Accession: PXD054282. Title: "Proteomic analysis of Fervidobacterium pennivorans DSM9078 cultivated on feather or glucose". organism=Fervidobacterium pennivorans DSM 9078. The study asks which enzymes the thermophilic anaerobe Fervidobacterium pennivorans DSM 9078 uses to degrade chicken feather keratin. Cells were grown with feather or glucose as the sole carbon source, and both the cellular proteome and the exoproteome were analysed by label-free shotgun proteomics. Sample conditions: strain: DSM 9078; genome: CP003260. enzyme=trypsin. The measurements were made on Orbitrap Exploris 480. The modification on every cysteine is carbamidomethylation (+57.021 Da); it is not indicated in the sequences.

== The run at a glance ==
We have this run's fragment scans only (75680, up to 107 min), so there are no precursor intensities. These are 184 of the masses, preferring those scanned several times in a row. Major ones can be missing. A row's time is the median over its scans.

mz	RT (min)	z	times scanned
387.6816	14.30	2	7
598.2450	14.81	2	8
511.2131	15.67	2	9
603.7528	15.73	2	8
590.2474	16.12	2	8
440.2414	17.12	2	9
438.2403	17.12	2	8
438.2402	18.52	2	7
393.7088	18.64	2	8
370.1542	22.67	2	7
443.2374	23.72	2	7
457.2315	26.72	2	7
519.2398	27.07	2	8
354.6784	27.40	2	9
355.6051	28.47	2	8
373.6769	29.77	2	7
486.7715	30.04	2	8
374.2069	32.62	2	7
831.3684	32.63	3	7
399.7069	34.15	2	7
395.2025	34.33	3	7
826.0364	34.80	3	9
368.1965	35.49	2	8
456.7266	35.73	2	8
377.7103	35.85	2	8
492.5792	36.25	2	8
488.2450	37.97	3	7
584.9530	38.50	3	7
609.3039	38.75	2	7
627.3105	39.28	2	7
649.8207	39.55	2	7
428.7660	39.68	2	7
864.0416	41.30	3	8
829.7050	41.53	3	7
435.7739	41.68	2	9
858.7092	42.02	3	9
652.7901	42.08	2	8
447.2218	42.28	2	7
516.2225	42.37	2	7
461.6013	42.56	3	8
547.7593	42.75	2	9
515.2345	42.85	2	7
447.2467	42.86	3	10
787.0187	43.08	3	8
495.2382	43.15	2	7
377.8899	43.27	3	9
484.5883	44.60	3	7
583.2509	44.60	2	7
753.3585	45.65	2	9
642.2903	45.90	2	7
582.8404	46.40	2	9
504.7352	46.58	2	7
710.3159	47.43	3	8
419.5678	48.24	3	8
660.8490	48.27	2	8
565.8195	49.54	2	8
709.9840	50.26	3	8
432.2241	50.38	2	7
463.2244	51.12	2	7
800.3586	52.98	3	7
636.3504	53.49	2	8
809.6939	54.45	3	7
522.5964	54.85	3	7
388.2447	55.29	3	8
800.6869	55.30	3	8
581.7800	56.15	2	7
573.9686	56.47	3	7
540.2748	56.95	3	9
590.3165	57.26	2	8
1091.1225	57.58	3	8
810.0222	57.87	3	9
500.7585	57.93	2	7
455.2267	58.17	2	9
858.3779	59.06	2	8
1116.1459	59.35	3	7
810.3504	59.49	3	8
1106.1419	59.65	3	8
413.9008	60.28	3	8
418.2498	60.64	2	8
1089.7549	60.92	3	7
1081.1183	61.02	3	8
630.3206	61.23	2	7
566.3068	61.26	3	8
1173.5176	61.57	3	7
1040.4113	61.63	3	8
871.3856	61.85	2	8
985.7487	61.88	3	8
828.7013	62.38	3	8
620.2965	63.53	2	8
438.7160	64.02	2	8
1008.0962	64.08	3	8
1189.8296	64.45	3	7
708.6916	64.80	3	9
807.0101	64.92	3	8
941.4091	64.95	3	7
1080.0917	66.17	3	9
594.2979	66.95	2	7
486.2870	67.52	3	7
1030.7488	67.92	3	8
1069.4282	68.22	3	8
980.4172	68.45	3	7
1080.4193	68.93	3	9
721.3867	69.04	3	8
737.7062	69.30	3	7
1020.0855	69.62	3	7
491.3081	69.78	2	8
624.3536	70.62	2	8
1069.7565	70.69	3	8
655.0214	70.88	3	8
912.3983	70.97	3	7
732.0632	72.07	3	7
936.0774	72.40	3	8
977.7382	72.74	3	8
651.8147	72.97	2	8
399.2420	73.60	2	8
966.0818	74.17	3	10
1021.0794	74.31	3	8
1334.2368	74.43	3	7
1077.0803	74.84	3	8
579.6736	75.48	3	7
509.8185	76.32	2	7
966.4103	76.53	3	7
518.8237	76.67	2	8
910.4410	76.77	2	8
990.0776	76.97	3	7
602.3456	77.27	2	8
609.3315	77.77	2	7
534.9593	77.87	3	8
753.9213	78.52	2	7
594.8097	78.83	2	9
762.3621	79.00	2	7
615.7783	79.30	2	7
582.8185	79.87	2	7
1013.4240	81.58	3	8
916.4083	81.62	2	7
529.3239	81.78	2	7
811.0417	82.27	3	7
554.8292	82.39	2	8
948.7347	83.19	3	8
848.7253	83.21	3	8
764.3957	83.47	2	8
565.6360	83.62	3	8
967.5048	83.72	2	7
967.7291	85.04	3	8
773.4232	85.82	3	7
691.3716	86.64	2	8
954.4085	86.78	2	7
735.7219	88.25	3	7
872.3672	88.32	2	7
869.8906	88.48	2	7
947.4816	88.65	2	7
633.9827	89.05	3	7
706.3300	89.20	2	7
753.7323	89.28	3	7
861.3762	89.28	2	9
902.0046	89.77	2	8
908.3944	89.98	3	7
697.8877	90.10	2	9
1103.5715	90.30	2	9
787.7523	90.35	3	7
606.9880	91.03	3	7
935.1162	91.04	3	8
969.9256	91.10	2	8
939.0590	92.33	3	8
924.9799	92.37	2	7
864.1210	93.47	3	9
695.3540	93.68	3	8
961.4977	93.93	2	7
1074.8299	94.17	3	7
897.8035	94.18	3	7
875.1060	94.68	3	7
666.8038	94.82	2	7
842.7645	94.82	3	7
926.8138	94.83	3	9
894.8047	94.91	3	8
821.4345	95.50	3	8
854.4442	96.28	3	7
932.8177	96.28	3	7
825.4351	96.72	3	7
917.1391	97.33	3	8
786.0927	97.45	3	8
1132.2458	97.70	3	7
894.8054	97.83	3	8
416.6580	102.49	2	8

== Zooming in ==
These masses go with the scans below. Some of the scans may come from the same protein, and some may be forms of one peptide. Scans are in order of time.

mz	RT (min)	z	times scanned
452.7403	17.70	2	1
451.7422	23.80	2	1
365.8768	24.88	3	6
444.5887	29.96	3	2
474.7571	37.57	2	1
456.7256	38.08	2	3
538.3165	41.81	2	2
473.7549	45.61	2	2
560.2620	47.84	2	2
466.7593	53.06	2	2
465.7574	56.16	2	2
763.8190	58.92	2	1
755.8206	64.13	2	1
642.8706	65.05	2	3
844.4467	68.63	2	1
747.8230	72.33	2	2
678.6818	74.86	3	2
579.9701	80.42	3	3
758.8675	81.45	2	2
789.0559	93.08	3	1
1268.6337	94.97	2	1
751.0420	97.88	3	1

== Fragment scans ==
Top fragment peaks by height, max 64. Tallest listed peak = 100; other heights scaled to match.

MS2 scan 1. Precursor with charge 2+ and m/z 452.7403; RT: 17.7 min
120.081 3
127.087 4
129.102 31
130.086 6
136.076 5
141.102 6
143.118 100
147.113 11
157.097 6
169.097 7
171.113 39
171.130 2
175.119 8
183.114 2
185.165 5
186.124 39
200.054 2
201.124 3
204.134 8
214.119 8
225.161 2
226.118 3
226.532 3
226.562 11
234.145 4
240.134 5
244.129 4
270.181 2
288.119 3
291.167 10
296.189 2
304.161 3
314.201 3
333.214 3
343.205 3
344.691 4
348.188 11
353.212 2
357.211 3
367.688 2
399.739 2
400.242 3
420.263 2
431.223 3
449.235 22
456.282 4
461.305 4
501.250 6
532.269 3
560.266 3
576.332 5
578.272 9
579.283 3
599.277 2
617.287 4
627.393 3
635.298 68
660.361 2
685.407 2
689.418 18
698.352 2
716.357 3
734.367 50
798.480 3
Assignments:
129.102 y1-H2O
130.086 y1-NH3
143.118 a2
147.113 y1
157.097 int VG
171.113 b2
186.124 y2-H2O
204.134 y2
270.181 b3
288.119 int GET
291.167 y3
348.188 y4
367.688 y8++
431.223 y5-H2O
449.235 y5
560.266 y6-H2O
578.272 y6
617.287 y7-H2O
635.298 y7
716.357 y8-H2O
734.367 y8
Candidate: GIVGETGSGK
Estimated confidence: 0.99
Protein: Oligopeptide/dipeptide ABC transporter, ATP-binding protein (Ferpe_1835, H9UEE3)

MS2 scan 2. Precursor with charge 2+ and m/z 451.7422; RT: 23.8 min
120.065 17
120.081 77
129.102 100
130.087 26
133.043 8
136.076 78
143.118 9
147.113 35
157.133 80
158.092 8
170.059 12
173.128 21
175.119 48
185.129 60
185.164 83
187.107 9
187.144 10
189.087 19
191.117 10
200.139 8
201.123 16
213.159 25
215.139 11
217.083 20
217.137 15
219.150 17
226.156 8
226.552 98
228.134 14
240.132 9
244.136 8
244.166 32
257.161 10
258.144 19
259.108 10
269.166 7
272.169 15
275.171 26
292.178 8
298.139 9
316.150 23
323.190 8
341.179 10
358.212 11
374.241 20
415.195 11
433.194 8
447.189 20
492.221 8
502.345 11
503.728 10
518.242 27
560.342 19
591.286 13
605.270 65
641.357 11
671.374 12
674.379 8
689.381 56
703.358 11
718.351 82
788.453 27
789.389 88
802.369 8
Assignments:
129.102 y1-H2O
130.087 y1-NH3
133.043 immonium C(cam)
147.113 y1
157.133 a2
185.129 b2
226.156 y2-H2O
244.166 y2
341.179 y3-NH3
358.212 y3
518.242 y4
605.270 y5
718.351 y6
789.389 y7
Candidate: IALSCNPK
Estimated confidence: 0.99
Protein: Oligopeptide/dipeptide ABC transporter, ATP-binding protein (Ferpe_1835, H9UEE3)

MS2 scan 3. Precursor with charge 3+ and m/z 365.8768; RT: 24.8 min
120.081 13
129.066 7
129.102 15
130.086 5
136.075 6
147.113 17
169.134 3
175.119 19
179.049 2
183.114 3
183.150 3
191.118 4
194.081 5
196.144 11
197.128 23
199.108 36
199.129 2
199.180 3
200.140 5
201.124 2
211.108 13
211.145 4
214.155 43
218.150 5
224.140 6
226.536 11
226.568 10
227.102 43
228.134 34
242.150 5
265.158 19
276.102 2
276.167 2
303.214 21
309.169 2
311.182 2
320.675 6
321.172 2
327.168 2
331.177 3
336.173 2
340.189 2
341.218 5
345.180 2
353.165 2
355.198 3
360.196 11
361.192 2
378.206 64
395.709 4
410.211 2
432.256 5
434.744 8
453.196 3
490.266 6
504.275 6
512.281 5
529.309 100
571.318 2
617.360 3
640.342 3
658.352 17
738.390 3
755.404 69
Assignments:
175.119 y1
183.150 int IP-CO
199.108 int PE-CO
200.140 a2
211.108 b2-NH3
211.145 int IP
214.155 int QI-CO
227.102 int PE
228.134 b2
242.150 int QI
265.158 y4++
303.214 y2
320.675 y5-H2O++
340.189 int IPE
341.218 b3
355.198 int PEK
378.206 y6++
432.256 y3
434.744 y7++
453.196 int PEPE
490.266 y8-NH3++
512.281 y4-NH3
529.309 y4
640.342 y5-H2O
658.352 y5
755.404 y6
Candidate: VQIPEPEKR
Estimated confidence: 0.99
Protein: Oligopeptide/dipeptide ABC transporter, ATP-binding protein (Ferpe_1835, H9UEE3)

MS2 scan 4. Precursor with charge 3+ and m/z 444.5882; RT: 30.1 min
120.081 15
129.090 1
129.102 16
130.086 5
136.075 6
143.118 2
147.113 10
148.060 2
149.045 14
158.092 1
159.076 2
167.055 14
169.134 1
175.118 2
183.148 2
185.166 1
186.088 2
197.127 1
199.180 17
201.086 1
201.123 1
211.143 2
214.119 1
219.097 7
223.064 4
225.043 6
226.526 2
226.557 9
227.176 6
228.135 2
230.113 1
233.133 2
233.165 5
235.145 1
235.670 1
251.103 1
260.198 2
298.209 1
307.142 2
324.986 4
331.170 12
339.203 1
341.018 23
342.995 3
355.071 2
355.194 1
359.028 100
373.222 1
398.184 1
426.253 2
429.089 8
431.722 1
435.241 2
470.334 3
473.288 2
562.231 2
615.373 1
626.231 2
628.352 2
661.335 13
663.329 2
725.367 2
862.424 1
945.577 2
Assignments:
129.102 y1-H2O
130.086 y1-NH3
147.113 y1
197.127 b2-CH4SO
233.133 a2
235.670 y4++
260.198 y2
398.184 b3
431.722 b7++
470.334 y4
725.367 b6
862.424 b7
Candidate: M(ox)LHVVEHPLIK
Estimated confidence: 0.90
Protein: Uracil phosphoribosyltransferase (upp, H9UBJ5)

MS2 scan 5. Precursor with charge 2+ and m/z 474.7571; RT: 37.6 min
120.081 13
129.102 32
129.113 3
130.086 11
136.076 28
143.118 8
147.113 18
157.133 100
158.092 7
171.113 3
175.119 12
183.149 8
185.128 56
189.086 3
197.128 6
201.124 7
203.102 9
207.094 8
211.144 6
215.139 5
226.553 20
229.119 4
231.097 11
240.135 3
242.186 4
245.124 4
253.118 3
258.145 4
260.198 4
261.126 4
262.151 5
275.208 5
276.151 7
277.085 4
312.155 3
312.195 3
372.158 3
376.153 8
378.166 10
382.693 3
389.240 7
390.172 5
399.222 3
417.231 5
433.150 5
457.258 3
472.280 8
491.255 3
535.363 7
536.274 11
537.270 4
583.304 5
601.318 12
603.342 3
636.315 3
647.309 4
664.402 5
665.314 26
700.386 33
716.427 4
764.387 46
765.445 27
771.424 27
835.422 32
Assignments:
129.102 y1-H2O
130.086 y1-NH3
143.118 int AV-CO
147.113 y1
157.133 a2
171.113 int AV
185.128 b2
201.124 int VE-CO
229.119 int VE
258.145 y2-H2O
261.126 int M(ox)L
276.151 y2
277.085 int EM(ox)
372.158 int EM(ox)L-H2O
376.153 int VEM(ox)
382.693 y6++
389.240 y3
390.172 int EM(ox)L
472.280 y4-CH4SO
536.274 y4
601.318 y5-CH4SO
647.309 y5-H2O
665.314 y5
700.386 y6-CH4SO
764.387 y6
771.424 y7-CH4SO
835.422 y7
Candidate: LAVEM(ox)LEK
Estimated confidence: 0.99
Protein: Oligopeptide/dipeptide ABC transporter, ATP-binding protein (Ferpe_1835, H9UEE3)

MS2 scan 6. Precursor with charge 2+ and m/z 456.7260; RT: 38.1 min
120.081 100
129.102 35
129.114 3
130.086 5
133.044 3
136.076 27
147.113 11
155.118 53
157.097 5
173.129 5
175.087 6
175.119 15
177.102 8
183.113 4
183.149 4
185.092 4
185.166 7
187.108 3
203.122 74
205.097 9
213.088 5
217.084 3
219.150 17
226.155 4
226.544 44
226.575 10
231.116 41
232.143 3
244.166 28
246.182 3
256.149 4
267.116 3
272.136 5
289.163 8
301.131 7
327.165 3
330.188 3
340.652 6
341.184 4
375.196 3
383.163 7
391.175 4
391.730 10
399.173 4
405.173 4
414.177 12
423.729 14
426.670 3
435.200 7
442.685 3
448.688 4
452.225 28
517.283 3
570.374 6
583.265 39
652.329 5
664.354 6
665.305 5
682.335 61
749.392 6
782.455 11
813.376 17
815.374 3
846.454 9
Assignments:
129.114 immonium R
136.076 immonium Y
175.119 y1
203.122 a2
231.116 b2
232.143 y2
272.136 y3-NH3
289.163 y3
330.188 b3
435.200 y4-NH3
452.225 y4
583.265 y5
665.305 y6-NH3
682.335 y6
813.376 y7
Candidate: VMVMYGGR
Estimated confidence: 0.99
Protein: Oligopeptide/dipeptide ABC transporter, ATP-binding protein (Ferpe_1835, H9UEE3)

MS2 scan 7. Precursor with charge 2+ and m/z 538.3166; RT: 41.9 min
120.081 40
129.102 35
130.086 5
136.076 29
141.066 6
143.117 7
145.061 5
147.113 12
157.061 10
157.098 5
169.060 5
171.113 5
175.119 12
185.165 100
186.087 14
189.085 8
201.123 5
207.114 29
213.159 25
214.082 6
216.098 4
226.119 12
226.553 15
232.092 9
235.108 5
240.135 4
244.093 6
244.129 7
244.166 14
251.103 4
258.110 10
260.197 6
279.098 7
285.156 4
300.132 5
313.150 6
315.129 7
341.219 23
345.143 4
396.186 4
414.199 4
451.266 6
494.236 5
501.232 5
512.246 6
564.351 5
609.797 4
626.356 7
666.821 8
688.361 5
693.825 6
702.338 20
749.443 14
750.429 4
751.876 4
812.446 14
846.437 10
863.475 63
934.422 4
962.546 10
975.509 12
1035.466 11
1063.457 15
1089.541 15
Assignments:
136.076 immonium Y
175.119 y1
185.165 a2
213.159 b2
300.132 int NGQ
451.266 y3
564.351 y4
749.443 y6
846.437 y7-NH3
863.475 y7
962.546 y8
Candidate: IVNGQIIYR
Estimated confidence: 0.99
Protein: Oligopeptide/dipeptide ABC transporter, ATP-binding protein (Ferpe_1835, H9UEE3)

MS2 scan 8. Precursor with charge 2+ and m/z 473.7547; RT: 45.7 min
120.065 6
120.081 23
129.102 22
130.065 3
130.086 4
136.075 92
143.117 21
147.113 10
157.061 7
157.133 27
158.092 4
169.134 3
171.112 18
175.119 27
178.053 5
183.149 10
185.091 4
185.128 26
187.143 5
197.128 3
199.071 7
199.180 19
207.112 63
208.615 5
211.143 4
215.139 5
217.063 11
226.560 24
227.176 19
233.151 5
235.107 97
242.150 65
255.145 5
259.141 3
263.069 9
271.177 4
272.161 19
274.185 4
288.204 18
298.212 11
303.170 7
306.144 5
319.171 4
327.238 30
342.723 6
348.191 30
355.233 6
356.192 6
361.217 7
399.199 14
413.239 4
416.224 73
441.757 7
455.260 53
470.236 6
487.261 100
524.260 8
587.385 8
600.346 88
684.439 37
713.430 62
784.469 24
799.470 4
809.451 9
Assignments:
158.092 y1-NH3
175.119 y1
199.071 b2-CH4SO
263.069 b2
274.185 y2
342.723 y6++
361.217 y3
441.757 precursor-CH4SO++
587.385 y5
684.439 y6
799.470 y7
Candidate: M(ox)DPILSVR
Estimated confidence: 0.90
Protein: Oligopeptide/dipeptide ABC transporter, ATP-binding protein (Ferpe_1835, H9UEE3)
Probably co-isolated: YALLAPSGR (2+, m/z 474.27): b2 235.107, y3 319.171, b3 348.191, y4 416.224, y5 487.261, y6 600.346, y7 713.430, y8 784.469

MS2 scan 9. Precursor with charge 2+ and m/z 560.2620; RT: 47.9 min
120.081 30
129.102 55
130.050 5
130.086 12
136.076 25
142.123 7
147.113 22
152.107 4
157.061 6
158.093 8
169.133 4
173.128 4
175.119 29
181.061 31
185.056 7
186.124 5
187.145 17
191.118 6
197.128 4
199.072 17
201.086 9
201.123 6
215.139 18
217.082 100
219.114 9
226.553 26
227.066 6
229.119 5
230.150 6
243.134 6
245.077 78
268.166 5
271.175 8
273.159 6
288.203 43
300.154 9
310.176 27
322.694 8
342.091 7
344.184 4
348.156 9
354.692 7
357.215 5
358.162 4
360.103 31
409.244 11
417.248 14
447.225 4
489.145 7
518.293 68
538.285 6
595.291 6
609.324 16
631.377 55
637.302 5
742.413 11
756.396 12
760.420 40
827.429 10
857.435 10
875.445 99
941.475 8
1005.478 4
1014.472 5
Assignments:
158.093 y1-NH3
175.119 y1
187.145 int LT-CO
197.128 int LT-H2O
215.139 int LT
217.082 a2
227.066 b2-H2O
243.134 int EL
245.077 b2
271.175 y2-NH3
288.203 y2
342.091 b3-H2O
344.184 int ELT
358.162 int DEL
360.103 b3
417.248 y3
489.145 b4
518.293 y4
631.377 y5
742.413 y6-H2O
760.420 y6
857.435 y7-H2O
875.445 y7
Candidate: DEDELTEIR
Estimated confidence: 0.99
Protein: Oligopeptide/dipeptide ABC transporter, ATP-binding protein (Ferpe_1835, H9UEE3)

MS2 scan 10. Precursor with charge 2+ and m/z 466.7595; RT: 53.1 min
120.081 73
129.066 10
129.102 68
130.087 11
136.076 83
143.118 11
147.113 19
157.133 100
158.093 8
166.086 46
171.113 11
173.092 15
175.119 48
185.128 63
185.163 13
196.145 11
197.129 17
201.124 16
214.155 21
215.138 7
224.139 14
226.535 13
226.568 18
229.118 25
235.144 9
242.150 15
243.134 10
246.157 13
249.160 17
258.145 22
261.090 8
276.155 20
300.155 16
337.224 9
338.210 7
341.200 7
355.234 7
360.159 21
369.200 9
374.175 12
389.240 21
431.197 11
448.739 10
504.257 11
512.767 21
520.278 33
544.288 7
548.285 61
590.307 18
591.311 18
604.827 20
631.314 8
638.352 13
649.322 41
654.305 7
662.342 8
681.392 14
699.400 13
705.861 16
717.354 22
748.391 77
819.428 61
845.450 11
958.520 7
Against scan 5, the neutral mass is about 16.00 Da lighter. Shared peaks include that scan's b2, y1, y2 and y3. Shifted by that mass: scan 5's y4 to 520.278, y5 to 649.322, y6 to 748.391, y7 to 819.428.
Assignments:
129.102 y1-H2O
130.087 y1-NH3
147.113 y1
157.133 a2
185.128 b2
258.145 y2-H2O
276.155 y2
300.155 int AVE
360.159 int VEM
374.175 int EML
389.240 y3
431.197 int AVEM
520.278 y4
631.314 y5-H2O
649.322 y5
748.391 y6
819.428 y7
Candidate: LAVEMLEK
Estimated confidence: 0.99
Protein: Oligopeptide/dipeptide ABC transporter, ATP-binding protein (Ferpe_1835, H9UEE3)

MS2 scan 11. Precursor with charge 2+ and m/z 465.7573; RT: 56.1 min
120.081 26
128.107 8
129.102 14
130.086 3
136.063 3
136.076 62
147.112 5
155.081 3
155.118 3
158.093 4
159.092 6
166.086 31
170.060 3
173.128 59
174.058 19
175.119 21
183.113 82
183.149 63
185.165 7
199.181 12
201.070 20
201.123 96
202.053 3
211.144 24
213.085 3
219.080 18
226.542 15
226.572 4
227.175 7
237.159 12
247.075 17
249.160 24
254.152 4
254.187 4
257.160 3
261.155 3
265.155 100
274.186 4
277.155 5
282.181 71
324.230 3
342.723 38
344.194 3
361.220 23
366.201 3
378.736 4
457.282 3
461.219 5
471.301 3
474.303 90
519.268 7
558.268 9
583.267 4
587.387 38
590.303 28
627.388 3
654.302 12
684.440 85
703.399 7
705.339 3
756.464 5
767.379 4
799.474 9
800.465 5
Compared with scan 8, the neutral mass is about 15.99 Da lighter. Recurring here: that scan's y1, y2, y3, y5, y6, y6++ and y7. Moved by the same mass: scan 8's b2 to 247.075.
Assignments:
158.093 y1-NH3
175.119 y1
219.080 a2
247.075 b2
257.160 y2-NH3
274.186 y2
324.230 int PIL
342.723 y6++
344.194 y3-NH3
361.220 y3
474.303 y4
587.387 y5
684.440 y6
799.474 y7
Candidate: MDPILSVR
Estimated confidence: 0.99
Protein: Oligopeptide/dipeptide ABC transporter, ATP-binding protein (Ferpe_1835, H9UEE3)

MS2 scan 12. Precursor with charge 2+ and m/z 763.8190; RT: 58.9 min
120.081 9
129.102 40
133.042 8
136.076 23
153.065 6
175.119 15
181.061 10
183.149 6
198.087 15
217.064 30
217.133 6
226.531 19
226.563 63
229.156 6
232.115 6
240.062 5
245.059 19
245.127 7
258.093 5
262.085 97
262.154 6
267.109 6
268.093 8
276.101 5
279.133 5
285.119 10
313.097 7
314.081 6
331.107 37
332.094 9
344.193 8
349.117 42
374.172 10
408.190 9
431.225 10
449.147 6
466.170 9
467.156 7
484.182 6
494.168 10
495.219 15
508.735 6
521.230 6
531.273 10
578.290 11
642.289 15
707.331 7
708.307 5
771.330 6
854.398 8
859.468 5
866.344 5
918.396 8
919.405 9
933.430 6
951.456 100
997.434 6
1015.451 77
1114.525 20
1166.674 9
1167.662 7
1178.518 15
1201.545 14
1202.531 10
Assignments:
120.081 immonium F
129.102 y1-H2O
136.076 immonium Y
198.087 b2-CH4SO
217.133 int PF-CO
245.059 b2-NH3
245.127 int PF
262.085 b2
285.119 b3-CH4SO
331.107 b3-H2O
332.094 b3-NH3
344.193 y4-CH4SO
349.117 b3
374.172 int PFE
408.190 y4
431.225 y5-CH4SO
494.168 b4-H2O
495.219 y5
578.290 y6-CH4SO
642.289 y6
707.331 y7-CH4SO
771.330 y7
854.398 y8-CH4SO
918.396 y8
919.405 y8 M+1
951.456 y9-CH4SO
997.434 y9-H2O
1015.451 y9
1178.518 y10
1201.545 y11-CH4SO
Candidate: M(ox)NSYPFEFSGGM(ox)K
Estimated confidence: 0.99
Protein: Oligopeptide/dipeptide ABC transporter, ATP-binding protein (Ferpe_1835, H9UEE3)

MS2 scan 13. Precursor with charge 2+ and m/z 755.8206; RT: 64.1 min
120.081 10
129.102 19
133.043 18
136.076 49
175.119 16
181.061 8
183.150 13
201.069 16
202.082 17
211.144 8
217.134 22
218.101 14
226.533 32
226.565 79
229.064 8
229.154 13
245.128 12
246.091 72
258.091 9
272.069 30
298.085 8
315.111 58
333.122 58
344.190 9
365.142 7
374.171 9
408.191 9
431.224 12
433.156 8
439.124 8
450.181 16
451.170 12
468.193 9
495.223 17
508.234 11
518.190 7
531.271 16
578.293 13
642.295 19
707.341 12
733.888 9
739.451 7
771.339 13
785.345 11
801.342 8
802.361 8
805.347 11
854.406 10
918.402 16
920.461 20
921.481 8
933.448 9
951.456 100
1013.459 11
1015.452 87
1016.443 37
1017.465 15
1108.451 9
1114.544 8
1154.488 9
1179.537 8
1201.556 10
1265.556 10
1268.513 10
Against scan 12, this peptide measures about 16.00 Da lighter. Shared peaks include scan 12's y4, y5, y6, y7, y8 and y9. Shifted by that mass: that scan's b2 to 246.091, b3 to 333.122.
Assignments:
120.081 immonium F
129.102 y1-H2O
136.076 immonium Y
202.082 int SGG
229.064 b2-NH3
246.091 b2
315.111 b3-H2O
333.122 b3
344.190 y4-CH4SO
374.171 int PFE
408.191 y4
431.224 y5-CH4SO
495.223 y5
508.234 y9++
578.293 y6-CH4SO
642.295 y6
771.339 y7
854.406 y8-CH4SO
918.402 y8
951.456 y9-CH4SO
1015.452 y9
1201.556 y11-CH4SO
1265.556 y11
Candidate: MNSYPFEFSGGM(ox)K
Estimated confidence: 0.99
Protein: Oligopeptide/dipeptide ABC transporter, ATP-binding protein (Ferpe_1835, H9UEE3)

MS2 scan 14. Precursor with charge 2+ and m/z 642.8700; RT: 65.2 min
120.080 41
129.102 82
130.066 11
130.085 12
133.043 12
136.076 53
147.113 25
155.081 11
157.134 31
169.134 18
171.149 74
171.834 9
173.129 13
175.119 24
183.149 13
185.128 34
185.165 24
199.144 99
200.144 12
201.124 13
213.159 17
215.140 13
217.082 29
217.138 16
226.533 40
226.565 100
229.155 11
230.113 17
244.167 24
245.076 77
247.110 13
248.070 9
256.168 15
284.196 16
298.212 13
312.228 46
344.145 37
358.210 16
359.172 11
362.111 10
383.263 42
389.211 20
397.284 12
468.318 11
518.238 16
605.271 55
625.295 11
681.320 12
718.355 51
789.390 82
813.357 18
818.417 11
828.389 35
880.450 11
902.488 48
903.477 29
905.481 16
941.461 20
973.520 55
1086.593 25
Compared with scan 2, the neutral mass is about 382.26 Da heavier. The peaks in common include that scan's y1, y2, y3, y4, y5, y6 and y7.
Assignments:
129.102 y1-H2O
130.085 y1-NH3
133.043 immonium C(cam)
147.113 y1
171.149 a2
199.144 b2
244.167 y2
256.168 int AIA
284.196 int VIA
298.212 int IAI
312.228 b3
358.210 y3
362.111 int SCN
383.263 b4
518.238 y4
605.271 y5
718.355 y6
789.390 y7
902.488 y8
973.520 y9
1086.593 y10
Candidate: VVIAIALSCNPK
Estimated confidence: 0.99
Protein: Oligopeptide/dipeptide ABC transporter, ATP-binding protein (Ferpe_1835, H9UEE3)

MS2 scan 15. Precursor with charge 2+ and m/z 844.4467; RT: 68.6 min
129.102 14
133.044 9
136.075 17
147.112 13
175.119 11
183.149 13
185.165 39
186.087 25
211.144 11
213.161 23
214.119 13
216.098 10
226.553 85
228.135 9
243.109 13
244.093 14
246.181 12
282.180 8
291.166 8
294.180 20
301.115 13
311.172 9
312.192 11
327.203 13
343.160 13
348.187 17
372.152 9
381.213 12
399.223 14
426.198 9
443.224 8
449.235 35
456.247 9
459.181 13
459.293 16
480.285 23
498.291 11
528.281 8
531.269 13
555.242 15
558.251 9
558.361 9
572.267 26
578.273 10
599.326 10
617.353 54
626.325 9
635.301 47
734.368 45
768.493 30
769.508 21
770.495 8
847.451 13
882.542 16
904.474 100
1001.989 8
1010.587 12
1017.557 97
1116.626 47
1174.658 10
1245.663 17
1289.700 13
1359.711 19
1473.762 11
Against scan 1, this peptide measures about 783.41 Da heavier. Recurring here: scan 1's y1, y3, y4, y5, y6, y7 and y8.
Assignments:
129.102 y1-H2O
147.112 y1
185.165 int VL-CO
213.161 int VL
216.098 int SQ
243.109 int QN
244.093 int NE
291.166 y3
311.172 b3-H2O
327.203 int GIVG
343.160 int NEV
348.187 y4
372.152 int QNE
399.223 int EVLG
426.198 b4-NH3
443.224 b4
449.235 y5
456.247 int NEVL
459.181 int SQNE
555.242 b5-NH3
572.267 b5
578.273 y6
635.301 y7
734.368 y8
847.451 y9
904.474 y10
1017.557 y11
1116.626 y12
1245.663 y13
1359.711 y14
Candidate: LSQNEVLGIVGETGSGK
Estimated confidence: 0.99
Protein: Oligopeptide/dipeptide ABC transporter, ATP-binding protein (Ferpe_1835, H9UEE3)

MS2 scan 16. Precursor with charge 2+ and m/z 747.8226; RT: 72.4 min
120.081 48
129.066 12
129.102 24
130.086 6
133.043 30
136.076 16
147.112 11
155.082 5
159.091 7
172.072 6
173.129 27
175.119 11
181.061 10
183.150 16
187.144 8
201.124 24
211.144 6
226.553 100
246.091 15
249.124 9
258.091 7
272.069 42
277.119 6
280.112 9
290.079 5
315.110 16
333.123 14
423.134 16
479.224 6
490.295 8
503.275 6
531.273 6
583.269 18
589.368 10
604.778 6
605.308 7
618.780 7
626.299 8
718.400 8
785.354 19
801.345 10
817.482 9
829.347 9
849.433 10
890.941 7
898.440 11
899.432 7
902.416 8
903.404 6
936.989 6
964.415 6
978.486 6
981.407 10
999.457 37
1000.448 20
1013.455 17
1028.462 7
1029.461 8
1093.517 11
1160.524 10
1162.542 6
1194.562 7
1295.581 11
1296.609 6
Against scan 13, the neutral mass is about 16.00 Da lighter. The peaks in common include that scan's b2 and b3. Moved by the same mass: scan 13's y5 to 479.224, y6 to 626.299, y8 to 902.416, y9 to 999.457.
Assignments:
120.081 immonium F
129.102 y1-H2O
130.086 y1-NH3
136.076 immonium Y
147.112 y1
246.091 b2
315.110 b3-H2O
333.123 b3
479.224 y5
626.299 y6
902.416 y8
999.457 y9
1162.542 y10
Candidate: MNSYPFEFSGGMK
Estimated confidence: 0.99
Protein: Oligopeptide/dipeptide ABC transporter, ATP-binding protein (Ferpe_1835, H9UEE3)

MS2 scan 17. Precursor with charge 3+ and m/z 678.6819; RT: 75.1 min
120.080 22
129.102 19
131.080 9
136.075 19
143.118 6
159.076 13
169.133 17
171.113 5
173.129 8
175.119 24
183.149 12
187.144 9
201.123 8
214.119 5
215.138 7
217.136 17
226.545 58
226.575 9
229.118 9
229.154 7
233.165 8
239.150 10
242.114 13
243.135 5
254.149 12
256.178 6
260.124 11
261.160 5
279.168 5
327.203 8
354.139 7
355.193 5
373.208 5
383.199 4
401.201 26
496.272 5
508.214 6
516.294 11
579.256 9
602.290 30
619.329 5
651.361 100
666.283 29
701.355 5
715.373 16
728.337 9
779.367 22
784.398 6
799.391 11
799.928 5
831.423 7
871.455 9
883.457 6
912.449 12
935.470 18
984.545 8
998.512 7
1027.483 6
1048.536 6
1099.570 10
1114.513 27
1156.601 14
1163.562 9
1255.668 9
Assignments:
120.080 immonium F
131.080 a2
159.076 b2
175.119 y1
242.114 b3-H2O
260.124 b3
354.139 int THD
355.193 b4-H2O
373.208 b4
508.214 y4
579.256 y5
602.290 y6-CH4SO
619.329 b12-H2O++
666.283 y6
701.355 y13++
715.373 y7-CH4SO
779.367 y7
831.423 y15++
871.455 b8
935.470 y9
984.545 y10-CH4SO
1048.536 y10
1099.570 b10
1156.601 b11
1163.562 y11
1255.668 b12
Candidate: TGTIFITHDLGVISAM(ox)ADR
Estimated confidence: 0.99
Protein: Oligopeptide/dipeptide ABC transporter, ATP-binding protein (Ferpe_1835, H9UEE3)

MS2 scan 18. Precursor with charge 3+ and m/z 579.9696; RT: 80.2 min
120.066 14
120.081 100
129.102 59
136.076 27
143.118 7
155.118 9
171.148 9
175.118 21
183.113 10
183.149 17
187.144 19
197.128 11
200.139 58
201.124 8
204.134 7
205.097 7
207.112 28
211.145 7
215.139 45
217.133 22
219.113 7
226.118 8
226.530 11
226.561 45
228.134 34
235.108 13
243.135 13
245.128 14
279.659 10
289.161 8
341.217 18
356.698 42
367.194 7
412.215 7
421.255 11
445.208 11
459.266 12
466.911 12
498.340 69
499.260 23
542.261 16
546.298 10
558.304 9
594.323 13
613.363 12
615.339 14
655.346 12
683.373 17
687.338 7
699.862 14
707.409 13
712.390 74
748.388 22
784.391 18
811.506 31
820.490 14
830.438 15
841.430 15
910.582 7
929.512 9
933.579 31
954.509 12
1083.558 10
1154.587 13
Assignments:
120.081 immonium F
175.118 y1
215.139 a2
243.135 b2
279.659 y4++
356.698 y6++
412.215 y7-H2O++
421.255 y3
445.208 int PFAE
466.911 y12+++
499.260 y13+++
542.261 int PPFAE
615.339 y5
655.346 b6
687.338 int PFAELE
699.862 y12++
712.390 y6
748.388 y13++
784.391 b7
841.430 y7
954.509 y8
1083.558 y9
1154.587 y10
Candidate: ELPPFAELEPGHFVR
Estimated confidence: 0.99
Protein: Oligopeptide/dipeptide ABC transporter, ATP-binding protein (Ferpe_1835, H9UEE3)

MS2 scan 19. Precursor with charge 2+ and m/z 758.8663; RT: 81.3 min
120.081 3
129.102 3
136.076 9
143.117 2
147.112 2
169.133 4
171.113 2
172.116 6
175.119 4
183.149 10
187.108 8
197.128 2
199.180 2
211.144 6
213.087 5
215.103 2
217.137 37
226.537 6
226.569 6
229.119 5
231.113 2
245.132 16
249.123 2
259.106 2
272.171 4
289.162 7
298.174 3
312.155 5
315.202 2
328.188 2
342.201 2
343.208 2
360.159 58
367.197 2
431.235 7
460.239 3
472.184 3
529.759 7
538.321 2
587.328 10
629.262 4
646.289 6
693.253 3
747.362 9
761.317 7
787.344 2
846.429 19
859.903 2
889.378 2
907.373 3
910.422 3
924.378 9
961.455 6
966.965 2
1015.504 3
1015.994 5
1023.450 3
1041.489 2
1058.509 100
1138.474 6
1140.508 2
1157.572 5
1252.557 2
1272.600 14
Assignments:
120.081 immonium F
169.133 int VP-CO
175.119 y1
187.108 int DV-CO
197.128 int VP
213.087 int PD
215.103 int DV
217.137 a2
229.119 int ID
245.132 b2
272.171 y2
312.155 int DVP
328.188 int IDV
343.208 y3
360.159 b3
472.184 int PDVC
529.759 y9++
587.328 y5
747.362 y6
846.429 y7
961.455 y8
1041.489 y9-NH3
1058.509 y9
1157.572 y10
1272.600 y11
Candidate: MIDVPDVCPFAPR
Estimated confidence: 0.99
Protein: Oligopeptide/dipeptide ABC transporter, ATP-binding protein (Ferpe_1835, H9UEE3)
Probably co-isolated: EFEGM(ox)TPVLIDVYDQNDNR (3+, m/z 757.68): y2 289.162, y5 646.289, y6 761.317, y7 924.378, y8 1023.450, y9 1138.474

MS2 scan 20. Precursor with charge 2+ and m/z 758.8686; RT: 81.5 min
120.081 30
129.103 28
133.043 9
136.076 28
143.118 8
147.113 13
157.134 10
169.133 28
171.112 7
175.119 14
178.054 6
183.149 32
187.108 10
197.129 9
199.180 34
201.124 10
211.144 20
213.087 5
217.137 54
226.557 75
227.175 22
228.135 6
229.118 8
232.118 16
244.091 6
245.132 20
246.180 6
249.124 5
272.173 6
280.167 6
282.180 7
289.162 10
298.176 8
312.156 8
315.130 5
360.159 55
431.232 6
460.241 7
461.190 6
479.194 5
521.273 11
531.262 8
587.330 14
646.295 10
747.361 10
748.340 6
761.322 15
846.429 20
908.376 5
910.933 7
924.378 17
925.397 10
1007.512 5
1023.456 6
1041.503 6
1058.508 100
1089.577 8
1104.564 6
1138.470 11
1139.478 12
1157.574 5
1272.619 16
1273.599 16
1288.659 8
Same precursor as scan 19 and at about the same time. Shared peaks include that scan's b3, y1, y2, y5, y6, y7, y9 and y10.
Assignments:
120.081 immonium F
133.043 immonium C(cam)
175.119 y1
217.137 a2
245.132 b2
272.173 y2
312.156 int DVP
360.159 b3
587.330 y5
747.361 y6
846.429 y7
1058.508 y9
1157.574 y10
Candidate: MIDVPDVCPFAPR
Estimated confidence: 0.99
Protein: Oligopeptide/dipeptide ABC transporter, ATP-binding protein (Ferpe_1835, H9UEE3)
Probably co-isolated: EFEGM(ox)TPVLIDVYDQNDNR (3+, m/z 757.68): y2 289.162, y6 761.322, y7 924.378, y8 1023.456, y9 1138.470

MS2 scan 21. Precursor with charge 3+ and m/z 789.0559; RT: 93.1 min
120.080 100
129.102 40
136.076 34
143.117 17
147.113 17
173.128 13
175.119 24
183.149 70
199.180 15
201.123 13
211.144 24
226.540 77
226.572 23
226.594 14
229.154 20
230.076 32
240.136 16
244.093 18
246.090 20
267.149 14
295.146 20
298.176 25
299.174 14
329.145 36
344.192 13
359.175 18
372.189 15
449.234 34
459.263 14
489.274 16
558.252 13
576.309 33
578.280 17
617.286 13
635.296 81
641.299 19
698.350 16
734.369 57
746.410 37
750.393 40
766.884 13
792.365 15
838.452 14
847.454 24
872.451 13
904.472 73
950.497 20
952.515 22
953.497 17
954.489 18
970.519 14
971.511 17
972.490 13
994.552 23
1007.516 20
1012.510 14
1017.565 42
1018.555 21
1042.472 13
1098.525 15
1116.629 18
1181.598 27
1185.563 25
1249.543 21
Relative to scan 15, the neutral mass is about 677.27 Da heavier. Recurring here: that scan's y5, y6, y7, y8, y9, y10, y11 and y12. Shifted by that mass: that scan's b5 to 1249.543 (b11 here).
Assignments:
120.080 immonium F
129.102 y1-H2O
147.113 y1
230.076 b2
329.145 b3
359.175 y8-NH3++
449.234 y5
578.280 y6
617.286 y7-H2O
635.296 y7
734.369 y8
847.454 y9
904.472 y10
1017.565 y11
1116.629 y12
1249.543 b11
Candidate: NDVSFDLSQNEVLGIVGETGSGK
Estimated confidence: 0.99
Protein: Oligopeptide/dipeptide ABC transporter, ATP-binding protein (Ferpe_1835, H9UEE3)

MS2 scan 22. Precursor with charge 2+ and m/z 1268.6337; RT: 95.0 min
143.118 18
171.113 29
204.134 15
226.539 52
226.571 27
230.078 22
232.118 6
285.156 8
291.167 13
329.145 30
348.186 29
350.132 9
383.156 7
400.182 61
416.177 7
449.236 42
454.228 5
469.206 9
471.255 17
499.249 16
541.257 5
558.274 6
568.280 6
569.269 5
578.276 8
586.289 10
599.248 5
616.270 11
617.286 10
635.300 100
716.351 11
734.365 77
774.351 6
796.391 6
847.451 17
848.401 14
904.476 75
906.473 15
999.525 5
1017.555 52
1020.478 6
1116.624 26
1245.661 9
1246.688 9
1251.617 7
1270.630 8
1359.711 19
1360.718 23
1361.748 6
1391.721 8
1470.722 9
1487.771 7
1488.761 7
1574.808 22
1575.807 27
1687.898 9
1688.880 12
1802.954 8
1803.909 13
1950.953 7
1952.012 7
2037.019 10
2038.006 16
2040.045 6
Relative to scan 1, this peptide measures about 1631.79 Da heavier. Recurring here: that scan's y2, y3, y4, y5, y6, y7 and y8.
Assignments:
143.118 a2
171.113 b2
204.134 y2
230.078 int ND
285.156 b3
291.167 y3
329.145 int VND
348.186 y4
350.132 int SFD
383.156 b4-NH3
400.182 b4
416.177 int NDVS
449.236 y5
471.255 a5
499.249 b5
568.280 b6-H2O
578.276 y6
586.289 b6
617.286 y7-H2O
635.300 y7
716.351 y8-H2O
734.365 y8
847.451 y9
904.476 y10
1017.555 y11
1116.624 y12
1245.661 y13
1359.711 y14
1360.718 y14 M+1
1470.722 y15-H2O
1488.761 y15
1575.807 y16
1688.880 y17
1803.909 y18
1950.953 y19
2038.006 y20
Candidate: AVNDVSFDLSENEVLGIVGETGSGK
Estimated confidence: 0.60
Alternatives: AVNDVSFDLSQNEVLGIVGETGSGK isolated at M+1 [0.30]
The fragments do not clearly separate these candidates.

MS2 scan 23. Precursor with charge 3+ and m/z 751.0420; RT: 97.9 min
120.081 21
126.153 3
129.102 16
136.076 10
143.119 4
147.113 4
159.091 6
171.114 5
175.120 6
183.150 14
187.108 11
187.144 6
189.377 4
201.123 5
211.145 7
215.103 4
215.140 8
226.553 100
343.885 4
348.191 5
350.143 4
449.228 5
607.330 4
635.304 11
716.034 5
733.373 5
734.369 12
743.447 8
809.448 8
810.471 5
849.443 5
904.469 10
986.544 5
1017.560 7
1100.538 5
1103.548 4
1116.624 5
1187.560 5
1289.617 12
Against scan 21, this peptide measures about 114.04 Da lighter. Recurring here: that scan's y1, y7, y8, y10, y11 and y12. Moved by the same mass: scan 21's b3 to 215.103 (b2 here).
Assignments:
120.081 immonium F
129.102 y1-H2O
147.113 y1
187.108 a2
215.103 b2
348.191 y4
635.304 y7
734.369 y8
904.469 y10
1017.560 y11
1116.624 y12
Candidate: DVSFDLSQNEVLGIVGETGSGK
Estimated confidence: 0.90
Protein: Oligopeptide/dipeptide ABC transporter, ATP-binding protein (Ferpe_1835, H9UEE3)

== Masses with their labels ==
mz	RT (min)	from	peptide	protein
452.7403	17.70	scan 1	GIVGETGSGK	Oligopeptide/dipeptide ABC transporter, ATP-binding protein (H9UEE3)
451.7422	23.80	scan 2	IALSCNPK	Oligopeptide/dipeptide ABC transporter, ATP-binding protein (H9UEE3)
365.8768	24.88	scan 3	VQIPEPEKR	Oligopeptide/dipeptide ABC transporter, ATP-binding protein (H9UEE3)
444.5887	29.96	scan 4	M(ox)LHVVEHPLIK	upp
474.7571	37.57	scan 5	LAVEM(ox)LEK	Oligopeptide/dipeptide ABC transporter, ATP-binding protein (H9UEE3)
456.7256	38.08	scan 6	VMVMYGGR	Oligopeptide/dipeptide ABC transporter, ATP-binding protein (H9UEE3)
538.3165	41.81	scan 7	IVNGQIIYR	Oligopeptide/dipeptide ABC transporter, ATP-binding protein (H9UEE3)
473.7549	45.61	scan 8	M(ox)DPILSVR	Oligopeptide/dipeptide ABC transporter, ATP-binding protein (H9UEE3)
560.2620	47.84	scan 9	DEDELTEIR	Oligopeptide/dipeptide ABC transporter, ATP-binding protein (H9UEE3)
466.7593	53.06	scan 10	LAVEMLEK	Oligopeptide/dipeptide ABC transporter, ATP-binding protein (H9UEE3)
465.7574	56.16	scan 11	MDPILSVR	Oligopeptide/dipeptide ABC transporter, ATP-binding protein (H9UEE3)
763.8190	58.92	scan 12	M(ox)NSYPFEFSGGM(ox)K	Oligopeptide/dipeptide ABC transporter, ATP-binding protein (H9UEE3)
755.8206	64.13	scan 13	MNSYPFEFSGGM(ox)K	Oligopeptide/dipeptide ABC transporter, ATP-binding protein (H9UEE3)
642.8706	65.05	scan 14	VVIAIALSCNPK	Oligopeptide/dipeptide ABC transporter, ATP-binding protein (H9UEE3)
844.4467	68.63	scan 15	LSQNEVLGIVGETGSGK	Oligopeptide/dipeptide ABC transporter, ATP-binding protein (H9UEE3)
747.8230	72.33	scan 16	MNSYPFEFSGGMK	Oligopeptide/dipeptide ABC transporter, ATP-binding protein (H9UEE3)
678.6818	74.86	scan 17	TGTIFITHDLGVISAM(ox)ADR	Oligopeptide/dipeptide ABC transporter, ATP-binding protein (H9UEE3)
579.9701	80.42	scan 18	ELPPFAELEPGHFVR	Oligopeptide/dipeptide ABC transporter, ATP-binding protein (H9UEE3)
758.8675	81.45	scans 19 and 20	MIDVPDVCPFAPR	Oligopeptide/dipeptide ABC transporter, ATP-binding protein (H9UEE3)
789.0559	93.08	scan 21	NDVSFDLSQNEVLGIVGETGSGK	Oligopeptide/dipeptide ABC transporter, ATP-binding protein (H9UEE3)
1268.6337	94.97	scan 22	AVNDVSFDLSENEVLGIVGETGSGK (uncertain)	-
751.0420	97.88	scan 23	DVSFDLSQNEVLGIVGETGSGK	Oligopeptide/dipeptide ABC transporter, ATP-binding protein (H9UEE3)

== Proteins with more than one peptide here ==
- Scans 1, 2, 3, 5, 6, 7, 8, 9, 10, 11, 12, 13, 14, 15, 16, 17, 18, 19, 20, 21 and 23: 16 peptides of Oligopeptide/dipeptide ABC transporter, ATP-binding protein (Ferpe_1835, H9UEE3). These scans cover residues 1-8, 25-47, 64-72, 84-92, 135-164, 167-178, 210-236, 282-294 and 305-319 of its 333 residues.